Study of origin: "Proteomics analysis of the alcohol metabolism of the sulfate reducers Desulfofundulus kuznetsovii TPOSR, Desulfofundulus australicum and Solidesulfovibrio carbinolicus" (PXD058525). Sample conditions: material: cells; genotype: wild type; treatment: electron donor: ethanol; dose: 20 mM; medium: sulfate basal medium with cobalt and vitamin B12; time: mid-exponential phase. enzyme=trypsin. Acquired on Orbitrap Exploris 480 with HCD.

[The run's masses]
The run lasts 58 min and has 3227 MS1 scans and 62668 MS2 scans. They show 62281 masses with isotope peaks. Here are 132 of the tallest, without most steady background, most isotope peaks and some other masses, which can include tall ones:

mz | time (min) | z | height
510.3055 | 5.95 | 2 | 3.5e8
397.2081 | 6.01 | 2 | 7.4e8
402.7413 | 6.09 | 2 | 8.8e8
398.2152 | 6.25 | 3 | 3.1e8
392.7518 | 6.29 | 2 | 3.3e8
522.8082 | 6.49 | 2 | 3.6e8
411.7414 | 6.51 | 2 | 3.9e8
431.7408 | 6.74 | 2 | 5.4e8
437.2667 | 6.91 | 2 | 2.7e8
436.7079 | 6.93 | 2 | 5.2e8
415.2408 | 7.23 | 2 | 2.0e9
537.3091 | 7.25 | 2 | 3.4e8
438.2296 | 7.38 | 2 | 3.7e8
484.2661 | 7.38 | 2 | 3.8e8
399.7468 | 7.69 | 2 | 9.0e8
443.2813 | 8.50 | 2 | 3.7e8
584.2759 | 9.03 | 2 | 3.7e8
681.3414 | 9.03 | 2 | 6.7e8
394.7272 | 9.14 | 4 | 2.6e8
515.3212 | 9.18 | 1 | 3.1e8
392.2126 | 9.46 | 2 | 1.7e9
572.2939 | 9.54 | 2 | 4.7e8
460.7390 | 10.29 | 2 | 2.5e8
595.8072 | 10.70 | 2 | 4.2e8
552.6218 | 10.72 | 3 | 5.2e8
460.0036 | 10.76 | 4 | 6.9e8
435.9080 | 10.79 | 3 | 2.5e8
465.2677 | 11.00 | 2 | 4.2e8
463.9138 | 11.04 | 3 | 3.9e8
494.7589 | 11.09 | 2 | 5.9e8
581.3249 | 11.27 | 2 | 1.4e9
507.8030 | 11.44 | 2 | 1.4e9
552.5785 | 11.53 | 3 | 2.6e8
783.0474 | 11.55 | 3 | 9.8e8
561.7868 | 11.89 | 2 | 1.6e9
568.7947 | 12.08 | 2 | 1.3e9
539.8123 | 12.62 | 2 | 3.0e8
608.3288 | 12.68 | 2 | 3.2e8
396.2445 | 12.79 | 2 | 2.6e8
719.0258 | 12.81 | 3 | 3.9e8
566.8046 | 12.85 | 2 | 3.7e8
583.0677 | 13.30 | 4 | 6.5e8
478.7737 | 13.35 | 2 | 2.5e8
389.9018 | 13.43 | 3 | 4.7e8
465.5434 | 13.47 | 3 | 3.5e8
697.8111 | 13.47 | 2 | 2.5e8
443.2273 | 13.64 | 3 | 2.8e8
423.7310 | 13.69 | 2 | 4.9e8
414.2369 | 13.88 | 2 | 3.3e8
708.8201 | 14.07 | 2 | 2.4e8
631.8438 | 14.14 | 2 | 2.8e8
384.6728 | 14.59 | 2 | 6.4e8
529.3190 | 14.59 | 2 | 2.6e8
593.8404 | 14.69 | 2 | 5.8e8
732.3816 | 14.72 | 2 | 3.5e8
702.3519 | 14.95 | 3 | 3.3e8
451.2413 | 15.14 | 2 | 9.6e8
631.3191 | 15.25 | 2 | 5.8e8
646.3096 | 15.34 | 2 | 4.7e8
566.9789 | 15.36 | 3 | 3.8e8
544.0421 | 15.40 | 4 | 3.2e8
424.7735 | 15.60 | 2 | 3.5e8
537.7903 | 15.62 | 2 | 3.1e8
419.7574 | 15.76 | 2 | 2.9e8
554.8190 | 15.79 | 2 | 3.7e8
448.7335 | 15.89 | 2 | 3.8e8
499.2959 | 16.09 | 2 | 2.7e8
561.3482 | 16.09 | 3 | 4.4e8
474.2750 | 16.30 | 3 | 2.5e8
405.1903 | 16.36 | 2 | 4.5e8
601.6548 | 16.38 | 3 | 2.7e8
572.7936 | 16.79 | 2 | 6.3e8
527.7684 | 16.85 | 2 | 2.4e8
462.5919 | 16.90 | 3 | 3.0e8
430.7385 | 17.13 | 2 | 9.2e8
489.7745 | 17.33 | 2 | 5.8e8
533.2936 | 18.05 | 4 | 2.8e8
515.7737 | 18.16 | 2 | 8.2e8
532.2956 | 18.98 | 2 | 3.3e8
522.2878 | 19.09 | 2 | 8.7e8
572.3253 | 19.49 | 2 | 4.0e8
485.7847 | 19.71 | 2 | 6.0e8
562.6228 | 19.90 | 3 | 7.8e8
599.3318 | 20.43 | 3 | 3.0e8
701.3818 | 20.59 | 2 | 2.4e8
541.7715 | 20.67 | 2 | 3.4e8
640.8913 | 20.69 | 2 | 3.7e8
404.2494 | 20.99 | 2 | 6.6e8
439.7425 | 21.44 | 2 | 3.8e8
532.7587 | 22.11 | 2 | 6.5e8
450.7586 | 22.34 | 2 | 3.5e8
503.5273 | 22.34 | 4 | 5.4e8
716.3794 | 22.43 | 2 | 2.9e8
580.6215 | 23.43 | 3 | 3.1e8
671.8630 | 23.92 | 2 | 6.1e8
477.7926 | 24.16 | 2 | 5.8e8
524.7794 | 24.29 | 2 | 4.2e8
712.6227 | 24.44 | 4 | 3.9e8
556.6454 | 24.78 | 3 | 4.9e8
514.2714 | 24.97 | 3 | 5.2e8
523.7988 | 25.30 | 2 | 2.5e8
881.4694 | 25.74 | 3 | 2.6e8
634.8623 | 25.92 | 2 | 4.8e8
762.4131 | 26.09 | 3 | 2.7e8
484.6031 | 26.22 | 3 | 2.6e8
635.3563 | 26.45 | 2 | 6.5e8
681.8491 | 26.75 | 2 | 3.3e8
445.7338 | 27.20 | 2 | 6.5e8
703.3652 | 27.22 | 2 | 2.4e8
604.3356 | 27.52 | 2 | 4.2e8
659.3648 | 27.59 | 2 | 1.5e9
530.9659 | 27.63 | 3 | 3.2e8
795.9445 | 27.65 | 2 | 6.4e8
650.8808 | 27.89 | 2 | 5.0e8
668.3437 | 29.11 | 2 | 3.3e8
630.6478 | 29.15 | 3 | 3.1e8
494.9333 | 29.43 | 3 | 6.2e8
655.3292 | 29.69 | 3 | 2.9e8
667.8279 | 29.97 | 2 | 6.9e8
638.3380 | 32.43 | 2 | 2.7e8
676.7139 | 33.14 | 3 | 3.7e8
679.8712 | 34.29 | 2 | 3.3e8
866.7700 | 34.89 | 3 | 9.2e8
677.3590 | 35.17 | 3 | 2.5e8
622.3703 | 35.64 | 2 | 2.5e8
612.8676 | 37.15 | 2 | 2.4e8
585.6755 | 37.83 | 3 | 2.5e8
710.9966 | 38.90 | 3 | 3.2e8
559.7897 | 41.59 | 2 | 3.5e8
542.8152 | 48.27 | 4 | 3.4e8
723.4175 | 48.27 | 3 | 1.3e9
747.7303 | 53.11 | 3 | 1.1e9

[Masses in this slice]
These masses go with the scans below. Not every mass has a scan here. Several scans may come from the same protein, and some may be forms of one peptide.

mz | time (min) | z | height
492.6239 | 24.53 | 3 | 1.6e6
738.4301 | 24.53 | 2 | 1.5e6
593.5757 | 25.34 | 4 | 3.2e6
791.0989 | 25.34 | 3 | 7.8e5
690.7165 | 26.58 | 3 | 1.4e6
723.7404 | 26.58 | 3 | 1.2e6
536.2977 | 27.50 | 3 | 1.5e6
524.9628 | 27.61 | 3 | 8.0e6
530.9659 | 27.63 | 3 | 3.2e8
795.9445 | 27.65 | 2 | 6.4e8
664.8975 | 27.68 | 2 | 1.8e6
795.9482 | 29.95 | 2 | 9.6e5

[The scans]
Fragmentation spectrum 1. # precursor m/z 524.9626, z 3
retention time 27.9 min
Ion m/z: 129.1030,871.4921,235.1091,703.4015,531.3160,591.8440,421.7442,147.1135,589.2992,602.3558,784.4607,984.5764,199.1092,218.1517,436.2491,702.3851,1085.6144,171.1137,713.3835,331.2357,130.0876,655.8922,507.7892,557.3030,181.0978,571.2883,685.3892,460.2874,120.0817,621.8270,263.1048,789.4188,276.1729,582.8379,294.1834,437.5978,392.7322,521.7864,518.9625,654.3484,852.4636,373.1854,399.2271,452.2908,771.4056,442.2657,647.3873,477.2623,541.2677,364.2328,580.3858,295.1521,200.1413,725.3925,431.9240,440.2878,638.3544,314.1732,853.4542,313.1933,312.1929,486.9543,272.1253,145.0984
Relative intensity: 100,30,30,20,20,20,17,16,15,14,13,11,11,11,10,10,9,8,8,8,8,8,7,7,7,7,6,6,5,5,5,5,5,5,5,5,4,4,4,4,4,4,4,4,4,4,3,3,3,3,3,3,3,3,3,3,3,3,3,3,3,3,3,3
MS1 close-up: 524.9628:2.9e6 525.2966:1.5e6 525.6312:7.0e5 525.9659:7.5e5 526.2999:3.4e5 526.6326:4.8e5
Explained peaks: 129.1030 (y1-H2O), 871.4921 (y9), 235.1091 (a2), 531.3160 (y5), 591.8440 (y12++), 147.1135 (y1), 589.2992 (b5), 602.3558 (y6), 784.4607 (y8), 984.5764 (y10), 199.1092 (int. PT), 218.1517 (y2), 436.2491 (y9++), 702.3851 (b6), 1085.6144 (y11), 171.1137 (int. PT-CO), 331.2357 (y3), 130.0876 (y1-NH3), 655.8922 (y13++), 557.3030 (b11++), 181.0978 (int. PT-H2O), 571.2883 (b5-H2O), 685.3892 (y7), 120.0817 (immonium F), 621.8270 (b12++), 263.1048 (b2), 789.4188 (b7), 276.1729 (int. FK), 582.8379 (y12-H2O++), 294.1834 (int. PTL-H2O), 437.5978 (y13+++), 392.7322 (y8++), 521.7864 (b10++), 518.9625 (precursor-H2O+++), 373.1854 (b3-H2O), 399.2271 (int. PTLS), 771.4056 (b7-H2O), 442.2657 (y4-H2O), 477.2623 (b9-H2O++), 295.1521 (b5++), 200.1413 (y2-H2O), 440.2878 (int. KPTL), 314.1732 (int. AEL), 312.1929 (int. PTL), 272.1253 (int. AAE)
First choice: DFKPTLSVT(-h2o)AAELAK 30%; else DFKPTLS(-h2o)VTAAELAK 5%
The fragments leave the site open.
From: Adenylyl-sulfate reductase subunit alpha (aprA, A0A4P6HRV0, Solidesulfovibrio carbinolicus), if the peptide is right

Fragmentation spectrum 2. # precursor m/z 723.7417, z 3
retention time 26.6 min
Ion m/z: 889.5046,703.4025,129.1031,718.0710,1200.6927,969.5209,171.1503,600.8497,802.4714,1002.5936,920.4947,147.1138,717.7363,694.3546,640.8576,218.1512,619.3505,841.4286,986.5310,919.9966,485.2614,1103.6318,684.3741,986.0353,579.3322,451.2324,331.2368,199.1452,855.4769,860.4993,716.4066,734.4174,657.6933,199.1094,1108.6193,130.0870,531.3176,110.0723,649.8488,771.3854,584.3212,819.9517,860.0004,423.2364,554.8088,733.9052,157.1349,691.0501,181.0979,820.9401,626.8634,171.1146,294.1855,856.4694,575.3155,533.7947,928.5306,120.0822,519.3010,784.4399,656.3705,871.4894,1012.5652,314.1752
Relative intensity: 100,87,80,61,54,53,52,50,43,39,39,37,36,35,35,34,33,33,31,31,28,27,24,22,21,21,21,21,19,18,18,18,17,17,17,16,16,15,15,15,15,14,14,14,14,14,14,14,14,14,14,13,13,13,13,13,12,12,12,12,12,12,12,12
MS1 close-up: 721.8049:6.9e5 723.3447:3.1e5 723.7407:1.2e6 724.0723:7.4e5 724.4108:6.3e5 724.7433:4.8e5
Explained peaks: 889.5046 (y9), 703.4025 (y7), 129.1031 (y1-H2O), 718.0710 (precursor-NH3+++), 1200.6927 (y12), 969.5209 (b8), 171.1503 (a2), 600.8497 (y12++), 802.4714 (y8), 1002.5936 (y10), 920.4947 (b17++ 13C), 147.1138 (y1), 717.7363 (precursor-H2O+++), 694.3546 (b6), 640.8576 (b11++), 218.1512 (y2), 619.3505 (y17+++), 841.4286 (b7), 986.5310 (y18++ 13C), 919.9966 (b17++), 485.2614 (b8++), 1103.6318 (y11), 684.3741 (b12++), 986.0353 (y18++), 579.3322 (b5), 451.2324 (b4), 331.2368 (y3), 199.1452 (b2), 855.4769 (b16++), 860.4993 (y16++ 13C), 657.6933 (y18+++), 199.1094 (int. PT), 130.0870 (y1-NH3), 531.3176 (y5), 110.0723 (immonium H), 584.3212 (b10++), 819.9517 (b15++), 860.0004 (y16++), 423.2364 (a4), 733.9052 (b13++), 181.0979 (int. PT-H2O), 171.1146 (int. PT-CO), 575.3155 (b10-H2O++), 533.7947 (b9++), 928.5306 (y17++), 120.0822 (immonium F), 784.4399 (b14++), 871.4894 (y9-H2O), 314.1752 (b3)
First choice: VVDHKDFKPTLSVTAAELAK 99%
From: Adenylyl-sulfate reductase subunit alpha (aprA, A0A4P6HRV0, Solidesulfovibrio carbinolicus)

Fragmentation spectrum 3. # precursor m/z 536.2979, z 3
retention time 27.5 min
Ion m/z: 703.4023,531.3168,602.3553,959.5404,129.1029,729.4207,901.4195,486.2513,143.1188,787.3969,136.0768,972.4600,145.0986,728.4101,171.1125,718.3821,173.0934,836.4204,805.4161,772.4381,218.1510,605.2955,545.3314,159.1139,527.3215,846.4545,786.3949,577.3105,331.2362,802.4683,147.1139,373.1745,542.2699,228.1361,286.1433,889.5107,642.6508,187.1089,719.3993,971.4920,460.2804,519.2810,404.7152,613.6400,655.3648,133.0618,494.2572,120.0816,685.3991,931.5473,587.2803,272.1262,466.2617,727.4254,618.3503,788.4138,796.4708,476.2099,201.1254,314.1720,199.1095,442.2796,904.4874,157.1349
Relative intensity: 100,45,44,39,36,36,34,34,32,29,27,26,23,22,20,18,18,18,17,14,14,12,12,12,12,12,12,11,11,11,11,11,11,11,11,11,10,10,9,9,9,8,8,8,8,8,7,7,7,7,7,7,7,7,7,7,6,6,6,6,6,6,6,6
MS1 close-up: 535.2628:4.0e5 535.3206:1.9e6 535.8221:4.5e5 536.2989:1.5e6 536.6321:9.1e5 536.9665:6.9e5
Compared with scan 2, the neutral mass is about 562.33 Da lighter. The peaks in common include that scan's y1, y2, y3, y5, y7, y8 and y9.
Explained peaks: 703.4023 (y7), 531.3168 (y5), 602.3553 (y6), 129.1029 (y1-H2O), 787.3969 (b7-H2O), 718.3821 (b6), 805.4161 (b7), 218.1510 (y2), 605.2955 (b5), 331.2362 (y3), 802.4683 (y8), 147.1139 (y1), 373.1745 (int. TAAE), 889.5107 (y9), 460.2804 (y4), 120.0816 (immonium F), 685.3991 (y7-H2O), 587.2803 (b5-H2O), 272.1262 (int. AAE), 201.1254 (y2-NH3), 314.1720 (int. AEL), 904.4874 (b8)
First choice: DFKP(ox)TLSVTAAELAK 70%
From: Adenylyl-sulfate reductase subunit alpha (aprA, A0A4P6HRV0, Solidesulfovibrio carbinolicus), if the peptide is right

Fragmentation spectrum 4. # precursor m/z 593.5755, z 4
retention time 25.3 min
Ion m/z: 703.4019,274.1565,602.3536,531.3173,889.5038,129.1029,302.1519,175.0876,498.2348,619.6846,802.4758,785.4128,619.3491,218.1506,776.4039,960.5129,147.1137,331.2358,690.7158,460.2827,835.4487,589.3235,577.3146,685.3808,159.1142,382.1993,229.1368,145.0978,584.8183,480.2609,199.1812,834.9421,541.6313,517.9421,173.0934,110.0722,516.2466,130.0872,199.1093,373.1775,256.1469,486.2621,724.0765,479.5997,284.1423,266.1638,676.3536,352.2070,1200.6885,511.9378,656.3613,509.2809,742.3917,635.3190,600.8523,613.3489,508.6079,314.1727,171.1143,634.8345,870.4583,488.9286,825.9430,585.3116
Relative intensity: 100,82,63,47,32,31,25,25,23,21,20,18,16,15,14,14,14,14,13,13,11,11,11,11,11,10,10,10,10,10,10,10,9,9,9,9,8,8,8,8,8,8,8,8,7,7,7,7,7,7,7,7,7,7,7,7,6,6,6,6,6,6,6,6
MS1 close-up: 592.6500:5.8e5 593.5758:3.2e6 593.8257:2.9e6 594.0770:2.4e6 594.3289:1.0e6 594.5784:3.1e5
Against scan 2, this peptide measures about 202.07 Da heavier. Shared peaks include that scan's y3, y5, y7, y8, y9, y12, y12++ and y17+++. Moved by the same mass, divided by the ion's charge: scan 2's b3 to 516.2466 (b4 here), b9++ to 634.8345 (b10++ here), b12++ to 785.4128 (b13++ here), b13++ to 834.9421 (b14++ here).
Explained peaks: 703.4019 (y7), 274.1565 (a2), 602.3536 (y6), 531.3173 (y5), 889.5038 (y9), 129.1029 (y1-H2O), 302.1519 (b2), 175.0876 (a1), 498.2348 (b4-H2O), 619.6846 (y17+++ 13C), 802.4758 (y8), 785.4128 (b13++), 619.3491 (y17+++), 218.1506 (y2), 776.4039 (b13-H2O++), 147.1137 (y1), 331.2358 (y3), 690.7158 (y19+++), 460.2827 (y4), 835.4487 (b14++ 13C), 589.3235 (precursor-NH3++++), 685.3808 (y7-H2O), 382.1993 (b6-H2O++), 145.0978 (int. TA-CO), 480.2609 (int. VDHK), 834.9421 (b14++), 173.0934 (int. TA), 110.0722 (immonium H), 516.2466 (b4), 130.0872 (y1-NH3), 199.1093 (int. PT), 284.1423 (b2-H2O), 266.1638 (y5++), 676.3536 (b11-H2O++), 352.2070 (y7++), 1200.6885 (y12), 742.3917 (b20+++), 600.8523 (y12++), 314.1727 (int. VVD), 171.1143 (int. PT-CO), 634.8345 (b10++), 825.9430 (b14-H2O++)
First choice: W(ox)VVDHKDFKPTLSVTAAELAK 75%
From: Adenylyl-sulfate reductase subunit alpha (aprA, A0A4P6HRV0, Solidesulfovibrio carbinolicus), if the peptide is right

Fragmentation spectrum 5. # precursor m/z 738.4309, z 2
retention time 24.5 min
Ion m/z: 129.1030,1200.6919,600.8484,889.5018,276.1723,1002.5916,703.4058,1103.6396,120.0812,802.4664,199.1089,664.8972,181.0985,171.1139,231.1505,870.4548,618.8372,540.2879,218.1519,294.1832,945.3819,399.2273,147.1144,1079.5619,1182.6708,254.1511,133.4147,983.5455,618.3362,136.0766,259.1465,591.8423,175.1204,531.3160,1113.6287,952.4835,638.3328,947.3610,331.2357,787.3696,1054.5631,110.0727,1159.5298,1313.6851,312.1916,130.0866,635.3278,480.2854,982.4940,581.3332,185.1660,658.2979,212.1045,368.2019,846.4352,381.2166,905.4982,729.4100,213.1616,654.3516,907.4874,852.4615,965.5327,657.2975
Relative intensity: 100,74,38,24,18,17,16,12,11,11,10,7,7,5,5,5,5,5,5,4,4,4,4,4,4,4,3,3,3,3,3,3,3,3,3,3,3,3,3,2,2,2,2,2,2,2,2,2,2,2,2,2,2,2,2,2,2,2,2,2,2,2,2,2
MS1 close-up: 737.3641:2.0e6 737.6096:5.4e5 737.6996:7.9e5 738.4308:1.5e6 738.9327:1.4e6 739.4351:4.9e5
Compared with scan 2, this peptide measures about 693.36 Da lighter. Recurring here: that scan's y5, y7, y8, y9, y10, y11, y12 and y12++. Moved by the same mass: that scan's b8 to 276.1723 (b2 here).
Explained peaks: 129.1030 (y1-H2O), 1200.6919 (y12), 600.8484 (y12++), 889.5018 (y9), 276.1723 (b2), 1002.5916 (y10), 703.4058 (y7), 1103.6396 (y11), 120.0812 (immonium F), 802.4664 (y8), 199.1089 (int. PT), 664.8972 (y13++), 181.0985 (int. PT-H2O), 171.1139 (int. PT-CO), 218.1519 (y2), 294.1832 (int. PTL-H2O), 399.2273 (int. PTLS), 147.1144 (y1), 1182.6708 (y12-H2O), 259.1465 (b2-NH3), 591.8423 (y12-H2O++), 531.3160 (y5), 331.2357 (y3), 312.1916 (int. PTL), 130.0866 (y1-NH3)
First choice: FKPTLSVTAAELAK 99%
From: Adenylyl-sulfate reductase subunit alpha (aprA, A0A4P6HRV0, Solidesulfovibrio carbinolicus)

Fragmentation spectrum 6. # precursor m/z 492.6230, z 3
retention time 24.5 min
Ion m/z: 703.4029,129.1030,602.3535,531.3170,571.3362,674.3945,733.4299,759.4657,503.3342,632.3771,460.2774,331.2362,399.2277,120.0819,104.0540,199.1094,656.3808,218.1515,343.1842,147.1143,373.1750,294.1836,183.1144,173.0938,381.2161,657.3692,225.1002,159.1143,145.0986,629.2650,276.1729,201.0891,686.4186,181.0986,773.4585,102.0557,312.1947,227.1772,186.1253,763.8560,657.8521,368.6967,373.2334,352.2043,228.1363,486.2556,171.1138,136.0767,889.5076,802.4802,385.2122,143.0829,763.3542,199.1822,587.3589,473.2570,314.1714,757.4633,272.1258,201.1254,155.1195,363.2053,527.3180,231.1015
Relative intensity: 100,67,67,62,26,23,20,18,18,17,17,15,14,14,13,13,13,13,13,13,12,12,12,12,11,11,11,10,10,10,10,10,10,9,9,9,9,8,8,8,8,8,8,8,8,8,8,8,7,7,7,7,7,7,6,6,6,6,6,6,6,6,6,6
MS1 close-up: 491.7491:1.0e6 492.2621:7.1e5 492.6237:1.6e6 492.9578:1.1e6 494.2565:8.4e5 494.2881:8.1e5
The same neutral mass as scan 5, at another charge and at about the same time. Recurring here: scan 5's b2, y1, y2, y3, y5, y7, y8 and y9.
Explained peaks: 703.4029 (y7), 129.1030 (y1-H2O), 602.3535 (y6), 531.3170 (y5), 674.3945 (b6), 460.2774 (y4), 331.2362 (y3), 399.2277 (int. PTLS), 120.0819 (immonium F), 199.1094 (int. PT), 656.3808 (b6-H2O), 218.1515 (y2), 147.1143 (y1), 373.1750 (int. TAAE), 294.1836 (b5++), 173.0938 (int. TA), 657.3692 (b6-NH3), 145.0986 (int. TA-CO), 276.1729 (b2), 201.0891 (int. AE), 181.0986 (int. PT-H2O), 773.4585 (b7), 102.0557 (immonium E), 312.1947 (int. PTL), 352.2043 (y7++), 171.1138 (int. PT-CO), 889.5076 (y9), 802.4802 (y8), 385.2122 (int. AAEL), 143.0829 (int. AA), 587.3589 (b5), 314.1714 (int. AEL), 272.1258 (int. AAE), 201.1254 (y2-NH3)
First choice: FKPTLSVTAAELAK 99%
From: Adenylyl-sulfate reductase subunit alpha (aprA, A0A4P6HRV0, Solidesulfovibrio carbinolicus)

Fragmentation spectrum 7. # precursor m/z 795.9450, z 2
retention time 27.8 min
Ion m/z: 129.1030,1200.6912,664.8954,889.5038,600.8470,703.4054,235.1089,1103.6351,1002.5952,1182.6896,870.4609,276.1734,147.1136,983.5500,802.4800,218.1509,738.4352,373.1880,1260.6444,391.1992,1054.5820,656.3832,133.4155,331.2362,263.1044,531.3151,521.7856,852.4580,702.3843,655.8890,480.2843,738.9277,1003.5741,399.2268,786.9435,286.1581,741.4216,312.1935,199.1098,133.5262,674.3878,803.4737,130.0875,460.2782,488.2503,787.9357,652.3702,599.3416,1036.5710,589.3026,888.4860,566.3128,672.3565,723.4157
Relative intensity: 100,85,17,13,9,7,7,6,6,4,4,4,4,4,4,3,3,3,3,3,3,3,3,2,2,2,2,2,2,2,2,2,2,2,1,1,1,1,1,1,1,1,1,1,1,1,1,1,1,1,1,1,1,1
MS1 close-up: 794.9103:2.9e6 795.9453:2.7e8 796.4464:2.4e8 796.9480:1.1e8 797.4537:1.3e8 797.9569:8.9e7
Relative to scan 5, the neutral mass is about 115.03 Da heavier. Recurring here: scan 5's y7, y8, y9, y10, y11, y12, y12++ and y13++. Shifted by that mass: that scan's b2 to 391.1992 (b3 here).
Explained peaks: 129.1030 (y1-H2O), 1200.6912 (y12), 664.8954 (y13++), 889.5038 (y9), 600.8470 (y12++), 703.4054 (y7), 235.1089 (a2), 1103.6351 (y11), 1002.5952 (y10), 1182.6896 (y12-H2O), 276.1734 (int. FK), 147.1136 (y1), 802.4800 (y8), 218.1509 (y2), 738.4352 (y14++), 373.1880 (b3-H2O), 1260.6444 (b12), 391.1992 (b3), 656.3832 (y13-NH3++), 331.2362 (y3), 263.1044 (b2), 531.3151 (y5), 521.7856 (b10-H2O++), 702.3843 (b6), 655.8890 (y13-H2O++), 399.2268 (int. PTLS), 786.9435 (precursor-H2O++), 312.1935 (int. PTL), 199.1098 (int. PT), 674.3878 (a6), 130.0875 (y1-NH3), 460.2782 (y4), 488.2503 (b4), 599.3416 (int. PTLSVT), 589.3026 (b5), 888.4860 (b8), 566.3128 (b11++)
First choice: DFKPTLSVTAAELAK 99%
From: Adenylyl-sulfate reductase subunit alpha (aprA, A0A4P6HRV0, Solidesulfovibrio carbinolicus)

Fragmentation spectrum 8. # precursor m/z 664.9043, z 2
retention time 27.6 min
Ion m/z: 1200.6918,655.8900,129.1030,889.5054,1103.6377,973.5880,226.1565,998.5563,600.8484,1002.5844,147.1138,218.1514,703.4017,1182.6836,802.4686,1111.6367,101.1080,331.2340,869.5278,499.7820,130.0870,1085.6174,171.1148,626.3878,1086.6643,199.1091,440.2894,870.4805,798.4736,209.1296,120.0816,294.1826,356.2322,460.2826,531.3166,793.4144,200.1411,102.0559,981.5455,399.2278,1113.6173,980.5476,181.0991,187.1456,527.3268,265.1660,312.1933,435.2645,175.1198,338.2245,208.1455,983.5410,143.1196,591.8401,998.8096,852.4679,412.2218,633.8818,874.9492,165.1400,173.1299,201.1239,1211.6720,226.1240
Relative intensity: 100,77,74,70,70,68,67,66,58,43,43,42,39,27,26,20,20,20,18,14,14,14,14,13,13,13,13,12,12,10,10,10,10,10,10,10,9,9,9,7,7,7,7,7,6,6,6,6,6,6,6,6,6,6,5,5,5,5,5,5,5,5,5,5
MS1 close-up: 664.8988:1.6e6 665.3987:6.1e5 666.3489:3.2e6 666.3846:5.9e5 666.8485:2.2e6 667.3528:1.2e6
Against scan 6, this peptide measures about 147.05 Da lighter. Recurring here: scan 6's y1, y2, y3, y4, y5, y7, y8 and y9.
Explained peaks: 1200.6918 (y12), 655.8900 (precursor-H2O++), 129.1030 (y1-H2O), 889.5054 (y9), 1103.6377 (y11), 226.1565 (b2), 998.5563 (b10), 600.8484 (y12++), 1002.5844 (y10), 147.1138 (y1), 218.1514 (y2), 703.4017 (y7), 1182.6836 (b12), 802.4686 (y8), 1111.6367 (b11), 101.1080 (a1), 331.2340 (y3), 499.7820 (b10++), 130.0870 (y1-NH3), 1085.6174 (y11-H2O), 171.1148 (int. PT-CO), 626.3878 (b6), 199.1091 (int. PT), 440.2894 (b4), 798.4736 (b8), 209.1296 (b2-NH3), 294.1826 (int. PTL-H2O), 460.2826 (y4), 531.3166 (y5), 200.1411 (y2-H2O), 102.0559 (immonium E), 399.2278 (int. PTLS), 980.5476 (b10-H2O), 181.0991 (int. PT-H2O), 527.3268 (b5), 312.1933 (int. PTL), 435.2645 (b9++), 208.1455 (b2-H2O), 591.8401 (b12++), 201.1239 (y2-NH3)
First choice: KPTLSVTAAELAK 90%
From: Adenylyl-sulfate reductase subunit alpha (aprA, A0A4P6HRV0, Solidesulfovibrio carbinolicus)

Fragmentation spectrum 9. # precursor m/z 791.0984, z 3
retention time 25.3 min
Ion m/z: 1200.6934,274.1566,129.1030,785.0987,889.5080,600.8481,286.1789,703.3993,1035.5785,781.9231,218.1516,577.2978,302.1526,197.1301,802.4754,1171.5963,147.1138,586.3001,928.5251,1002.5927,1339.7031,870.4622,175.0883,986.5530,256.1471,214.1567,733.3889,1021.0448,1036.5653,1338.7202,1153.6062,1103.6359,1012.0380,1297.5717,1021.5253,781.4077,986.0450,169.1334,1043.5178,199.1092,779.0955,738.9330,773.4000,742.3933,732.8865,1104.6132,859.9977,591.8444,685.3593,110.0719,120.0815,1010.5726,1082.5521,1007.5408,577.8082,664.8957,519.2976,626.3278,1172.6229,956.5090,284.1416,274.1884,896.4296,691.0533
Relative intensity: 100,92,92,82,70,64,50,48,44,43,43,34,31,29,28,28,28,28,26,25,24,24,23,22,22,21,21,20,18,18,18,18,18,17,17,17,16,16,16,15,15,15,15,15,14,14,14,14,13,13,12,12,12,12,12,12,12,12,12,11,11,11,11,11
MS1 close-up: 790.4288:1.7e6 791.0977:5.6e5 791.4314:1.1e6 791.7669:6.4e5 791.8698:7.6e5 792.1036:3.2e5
Against scan 2, this peptide measures about 202.07 Da heavier. Shared peaks include that scan's y9, y10, y11, y12, y12++, y16++, y17++ and y18++. Shifted by that mass, divided by the ion's charge: that scan's b5 to 781.4077 (b6 here), b6 to 896.4296 (b7 here), b7 to 1043.5178 (b8 here), b8 to 1171.5963 (b9 here), b8++ to 586.3001 (b9++ here).
Explained peaks: 1200.6934 (y12), 274.1566 (a2), 129.1030 (y1-H2O), 785.0987 (precursor-H2O+++), 889.5080 (y9), 600.8481 (y12++), 703.3993 (y7), 1035.5785 (y19++), 218.1516 (y2), 577.2978 (b9-H2O++), 302.1526 (b2), 802.4754 (y8), 1171.5963 (b9), 147.1138 (y1), 586.3001 (b9++), 928.5251 (y17++), 1002.5927 (y10), 175.0883 (a1), 986.5530 (y18++ 13C), 733.3889 (b12-NH3++), 1021.0448 (b18++), 1153.6062 (b9-H2O), 1103.6359 (y11), 1012.0380 (b18-H2O++), 781.4077 (b6), 986.0450 (y18++), 1043.5178 (b8), 199.1092 (int. PT), 732.8865 (b12-H2O++), 859.9977 (y16++), 591.8444 (y12-H2O++), 685.3593 (b11++), 110.0719 (immonium H), 120.0815 (immonium F), 664.8957 (y13++), 519.2976 (int. KDFK), 626.3278 (b10-NH3++), 956.5090 (b17++), 284.1416 (b2-H2O), 896.4296 (b7)
First choice: W(ox)VVDHKDFKPTLSVTAAELAK 75%
From: Adenylyl-sulfate reductase subunit alpha (aprA, A0A4P6HRV0, Solidesulfovibrio carbinolicus), if the peptide is right

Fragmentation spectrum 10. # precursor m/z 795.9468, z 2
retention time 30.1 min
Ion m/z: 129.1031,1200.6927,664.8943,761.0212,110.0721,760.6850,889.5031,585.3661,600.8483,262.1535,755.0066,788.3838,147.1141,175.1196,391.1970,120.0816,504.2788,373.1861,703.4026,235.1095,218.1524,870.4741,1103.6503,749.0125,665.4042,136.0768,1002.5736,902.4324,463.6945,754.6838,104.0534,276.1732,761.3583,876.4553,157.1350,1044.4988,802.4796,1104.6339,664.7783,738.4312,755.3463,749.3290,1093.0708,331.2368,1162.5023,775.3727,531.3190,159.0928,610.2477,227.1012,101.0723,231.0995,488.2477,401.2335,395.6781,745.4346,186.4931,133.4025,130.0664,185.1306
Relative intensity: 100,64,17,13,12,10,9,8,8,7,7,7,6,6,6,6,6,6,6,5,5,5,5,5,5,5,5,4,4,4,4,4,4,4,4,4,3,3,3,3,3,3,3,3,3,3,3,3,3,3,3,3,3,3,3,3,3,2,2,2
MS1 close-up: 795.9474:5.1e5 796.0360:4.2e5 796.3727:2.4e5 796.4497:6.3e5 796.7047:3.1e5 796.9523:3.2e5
Same precursor as scan 7, but 2 min later. Shared peaks include that scan's y8, y9, y10, y11, y12, y12++, y13++ and y14++.
Explained peaks: 129.1031 (y1-H2O), 1200.6927 (y12), 664.8943 (y13++), 889.5031 (y9), 600.8483 (y12++), 147.1141 (y1), 391.1970 (b3), 120.0816 (immonium F), 373.1861 (b3-H2O), 703.4026 (y7), 235.1095 (a2), 218.1524 (y2), 870.4741 (b8-H2O), 1103.6503 (y11), 1002.5736 (y10), 802.4796 (y8), 738.4312 (y14++), 331.2368 (y3), 531.3190 (y5), 488.2477 (b4)
First choice: DFKPTLSVTAAELAK 99%
From: Adenylyl-sulfate reductase subunit alpha (aprA, A0A4P6HRV0, Solidesulfovibrio carbinolicus)

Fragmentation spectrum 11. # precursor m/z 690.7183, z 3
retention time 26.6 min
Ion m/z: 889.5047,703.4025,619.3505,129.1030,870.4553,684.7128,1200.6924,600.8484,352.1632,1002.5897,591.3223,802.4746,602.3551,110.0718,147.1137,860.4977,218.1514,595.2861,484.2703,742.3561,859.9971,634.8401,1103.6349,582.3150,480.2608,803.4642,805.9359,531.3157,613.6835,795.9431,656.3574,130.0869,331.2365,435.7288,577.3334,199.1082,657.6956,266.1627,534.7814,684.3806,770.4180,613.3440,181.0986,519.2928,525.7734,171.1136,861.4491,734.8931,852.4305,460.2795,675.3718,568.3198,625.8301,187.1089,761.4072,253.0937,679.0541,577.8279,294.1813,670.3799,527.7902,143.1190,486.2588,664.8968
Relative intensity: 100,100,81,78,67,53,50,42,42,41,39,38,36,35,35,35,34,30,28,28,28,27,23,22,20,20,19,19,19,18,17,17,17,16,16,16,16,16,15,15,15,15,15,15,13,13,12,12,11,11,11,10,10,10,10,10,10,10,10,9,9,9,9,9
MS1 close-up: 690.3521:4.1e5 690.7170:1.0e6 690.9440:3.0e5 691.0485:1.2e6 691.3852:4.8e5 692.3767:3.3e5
Compared with scan 2, this peptide measures about 99.07 Da lighter. The two peak together, so the shorter may have broken off the longer in the ion source. The peaks in common include that scan's y9, y10, y11, y12, y12++, y16++, y17+++ and y18+++. Moved by the same mass: scan 2's b4 to 352.1632 (b3 here), b5 to 480.2608 (b4 here), b6 to 595.2861 (b5 here), b7 to 742.3561 (b6 here), b8 to 870.4553 (b7 here).
Explained peaks: 889.5047 (y9), 703.4025 (y7), 619.3505 (y17+++), 129.1030 (y1-H2O), 870.4553 (b7), 684.7128 (precursor-H2O+++), 1200.6924 (y12), 600.8484 (y12++), 352.1632 (b3), 1002.5897 (y10), 591.3223 (b10++), 802.4746 (y8), 602.3551 (y6), 110.0718 (immonium H), 147.1137 (y1), 860.4977 (y16++ 13C), 218.1514 (y2), 595.2861 (b5), 742.3561 (b6), 859.9971 (y16++), 634.8401 (b11++), 1103.6349 (y11), 582.3150 (b10-H2O++), 480.2608 (b4), 805.9359 (b15++), 531.3157 (y5), 795.9431 (y15++), 130.0869 (y1-NH3), 331.2365 (y3), 435.7288 (b7++), 199.1082 (int. PT), 657.6956 (y18+++), 266.1627 (y5++), 534.7814 (b9++), 684.3806 (b12++), 770.4180 (b14++), 181.0986 (int. PT-H2O), 519.2928 (int. KDFK), 525.7734 (b9-H2O++), 171.1136 (int. PT-CO), 861.4491 (b16-H2O++), 734.8931 (b13++), 460.2795 (y4), 675.3718 (b12-H2O++), 625.8301 (b11-H2O++), 187.1089 (a2), 761.4072 (b14-H2O++), 253.0937 (int. DH), 664.8968 (y13++)
First choice: VDHKDFKPTLSVTAAELAK 99%
From: Adenylyl-sulfate reductase subunit alpha (aprA, A0A4P6HRV0, Solidesulfovibrio carbinolicus)

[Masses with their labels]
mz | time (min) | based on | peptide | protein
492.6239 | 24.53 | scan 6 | FKPTLSVTAAELAK | aprA
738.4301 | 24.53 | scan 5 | FKPTLSVTAAELAK | aprA
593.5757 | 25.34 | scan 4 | W(ox)VVDHKDFKPTLSVTAAELAK (uncertain) | aprA, if the peptide is right
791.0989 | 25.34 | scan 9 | W(ox)VVDHKDFKPTLSVTAAELAK (uncertain) | aprA, if the peptide is right
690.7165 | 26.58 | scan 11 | VDHKDFKPTLSVTAAELAK | aprA
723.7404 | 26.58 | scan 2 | VVDHKDFKPTLSVTAAELAK | aprA
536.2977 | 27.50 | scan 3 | DFKP(ox)TLSVTAAELAK (uncertain) | aprA, if the peptide is right
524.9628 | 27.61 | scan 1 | DFKPTLSVT(-h2o)AAELAK (only a guess) | aprA, if the peptide is right
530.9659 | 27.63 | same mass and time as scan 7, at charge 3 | DFKPTLSVTAAELAK | aprA
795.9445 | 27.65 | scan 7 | DFKPTLSVTAAELAK | aprA
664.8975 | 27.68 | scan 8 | KPTLSVTAAELAK | aprA
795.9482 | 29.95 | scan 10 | DFKPTLSVTAAELAK | aprA

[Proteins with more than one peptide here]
- Scans 2, 5, 6, 7, 8, 10 and 11: 5 peptides of Adenylyl-sulfate reductase subunit alpha (aprA, A0A4P6HRV0, Solidesulfovibrio carbinolicus). These scans cover residues 490-509 of its 666 residues. Scans 1, 3, 4 and 9 may belong here too.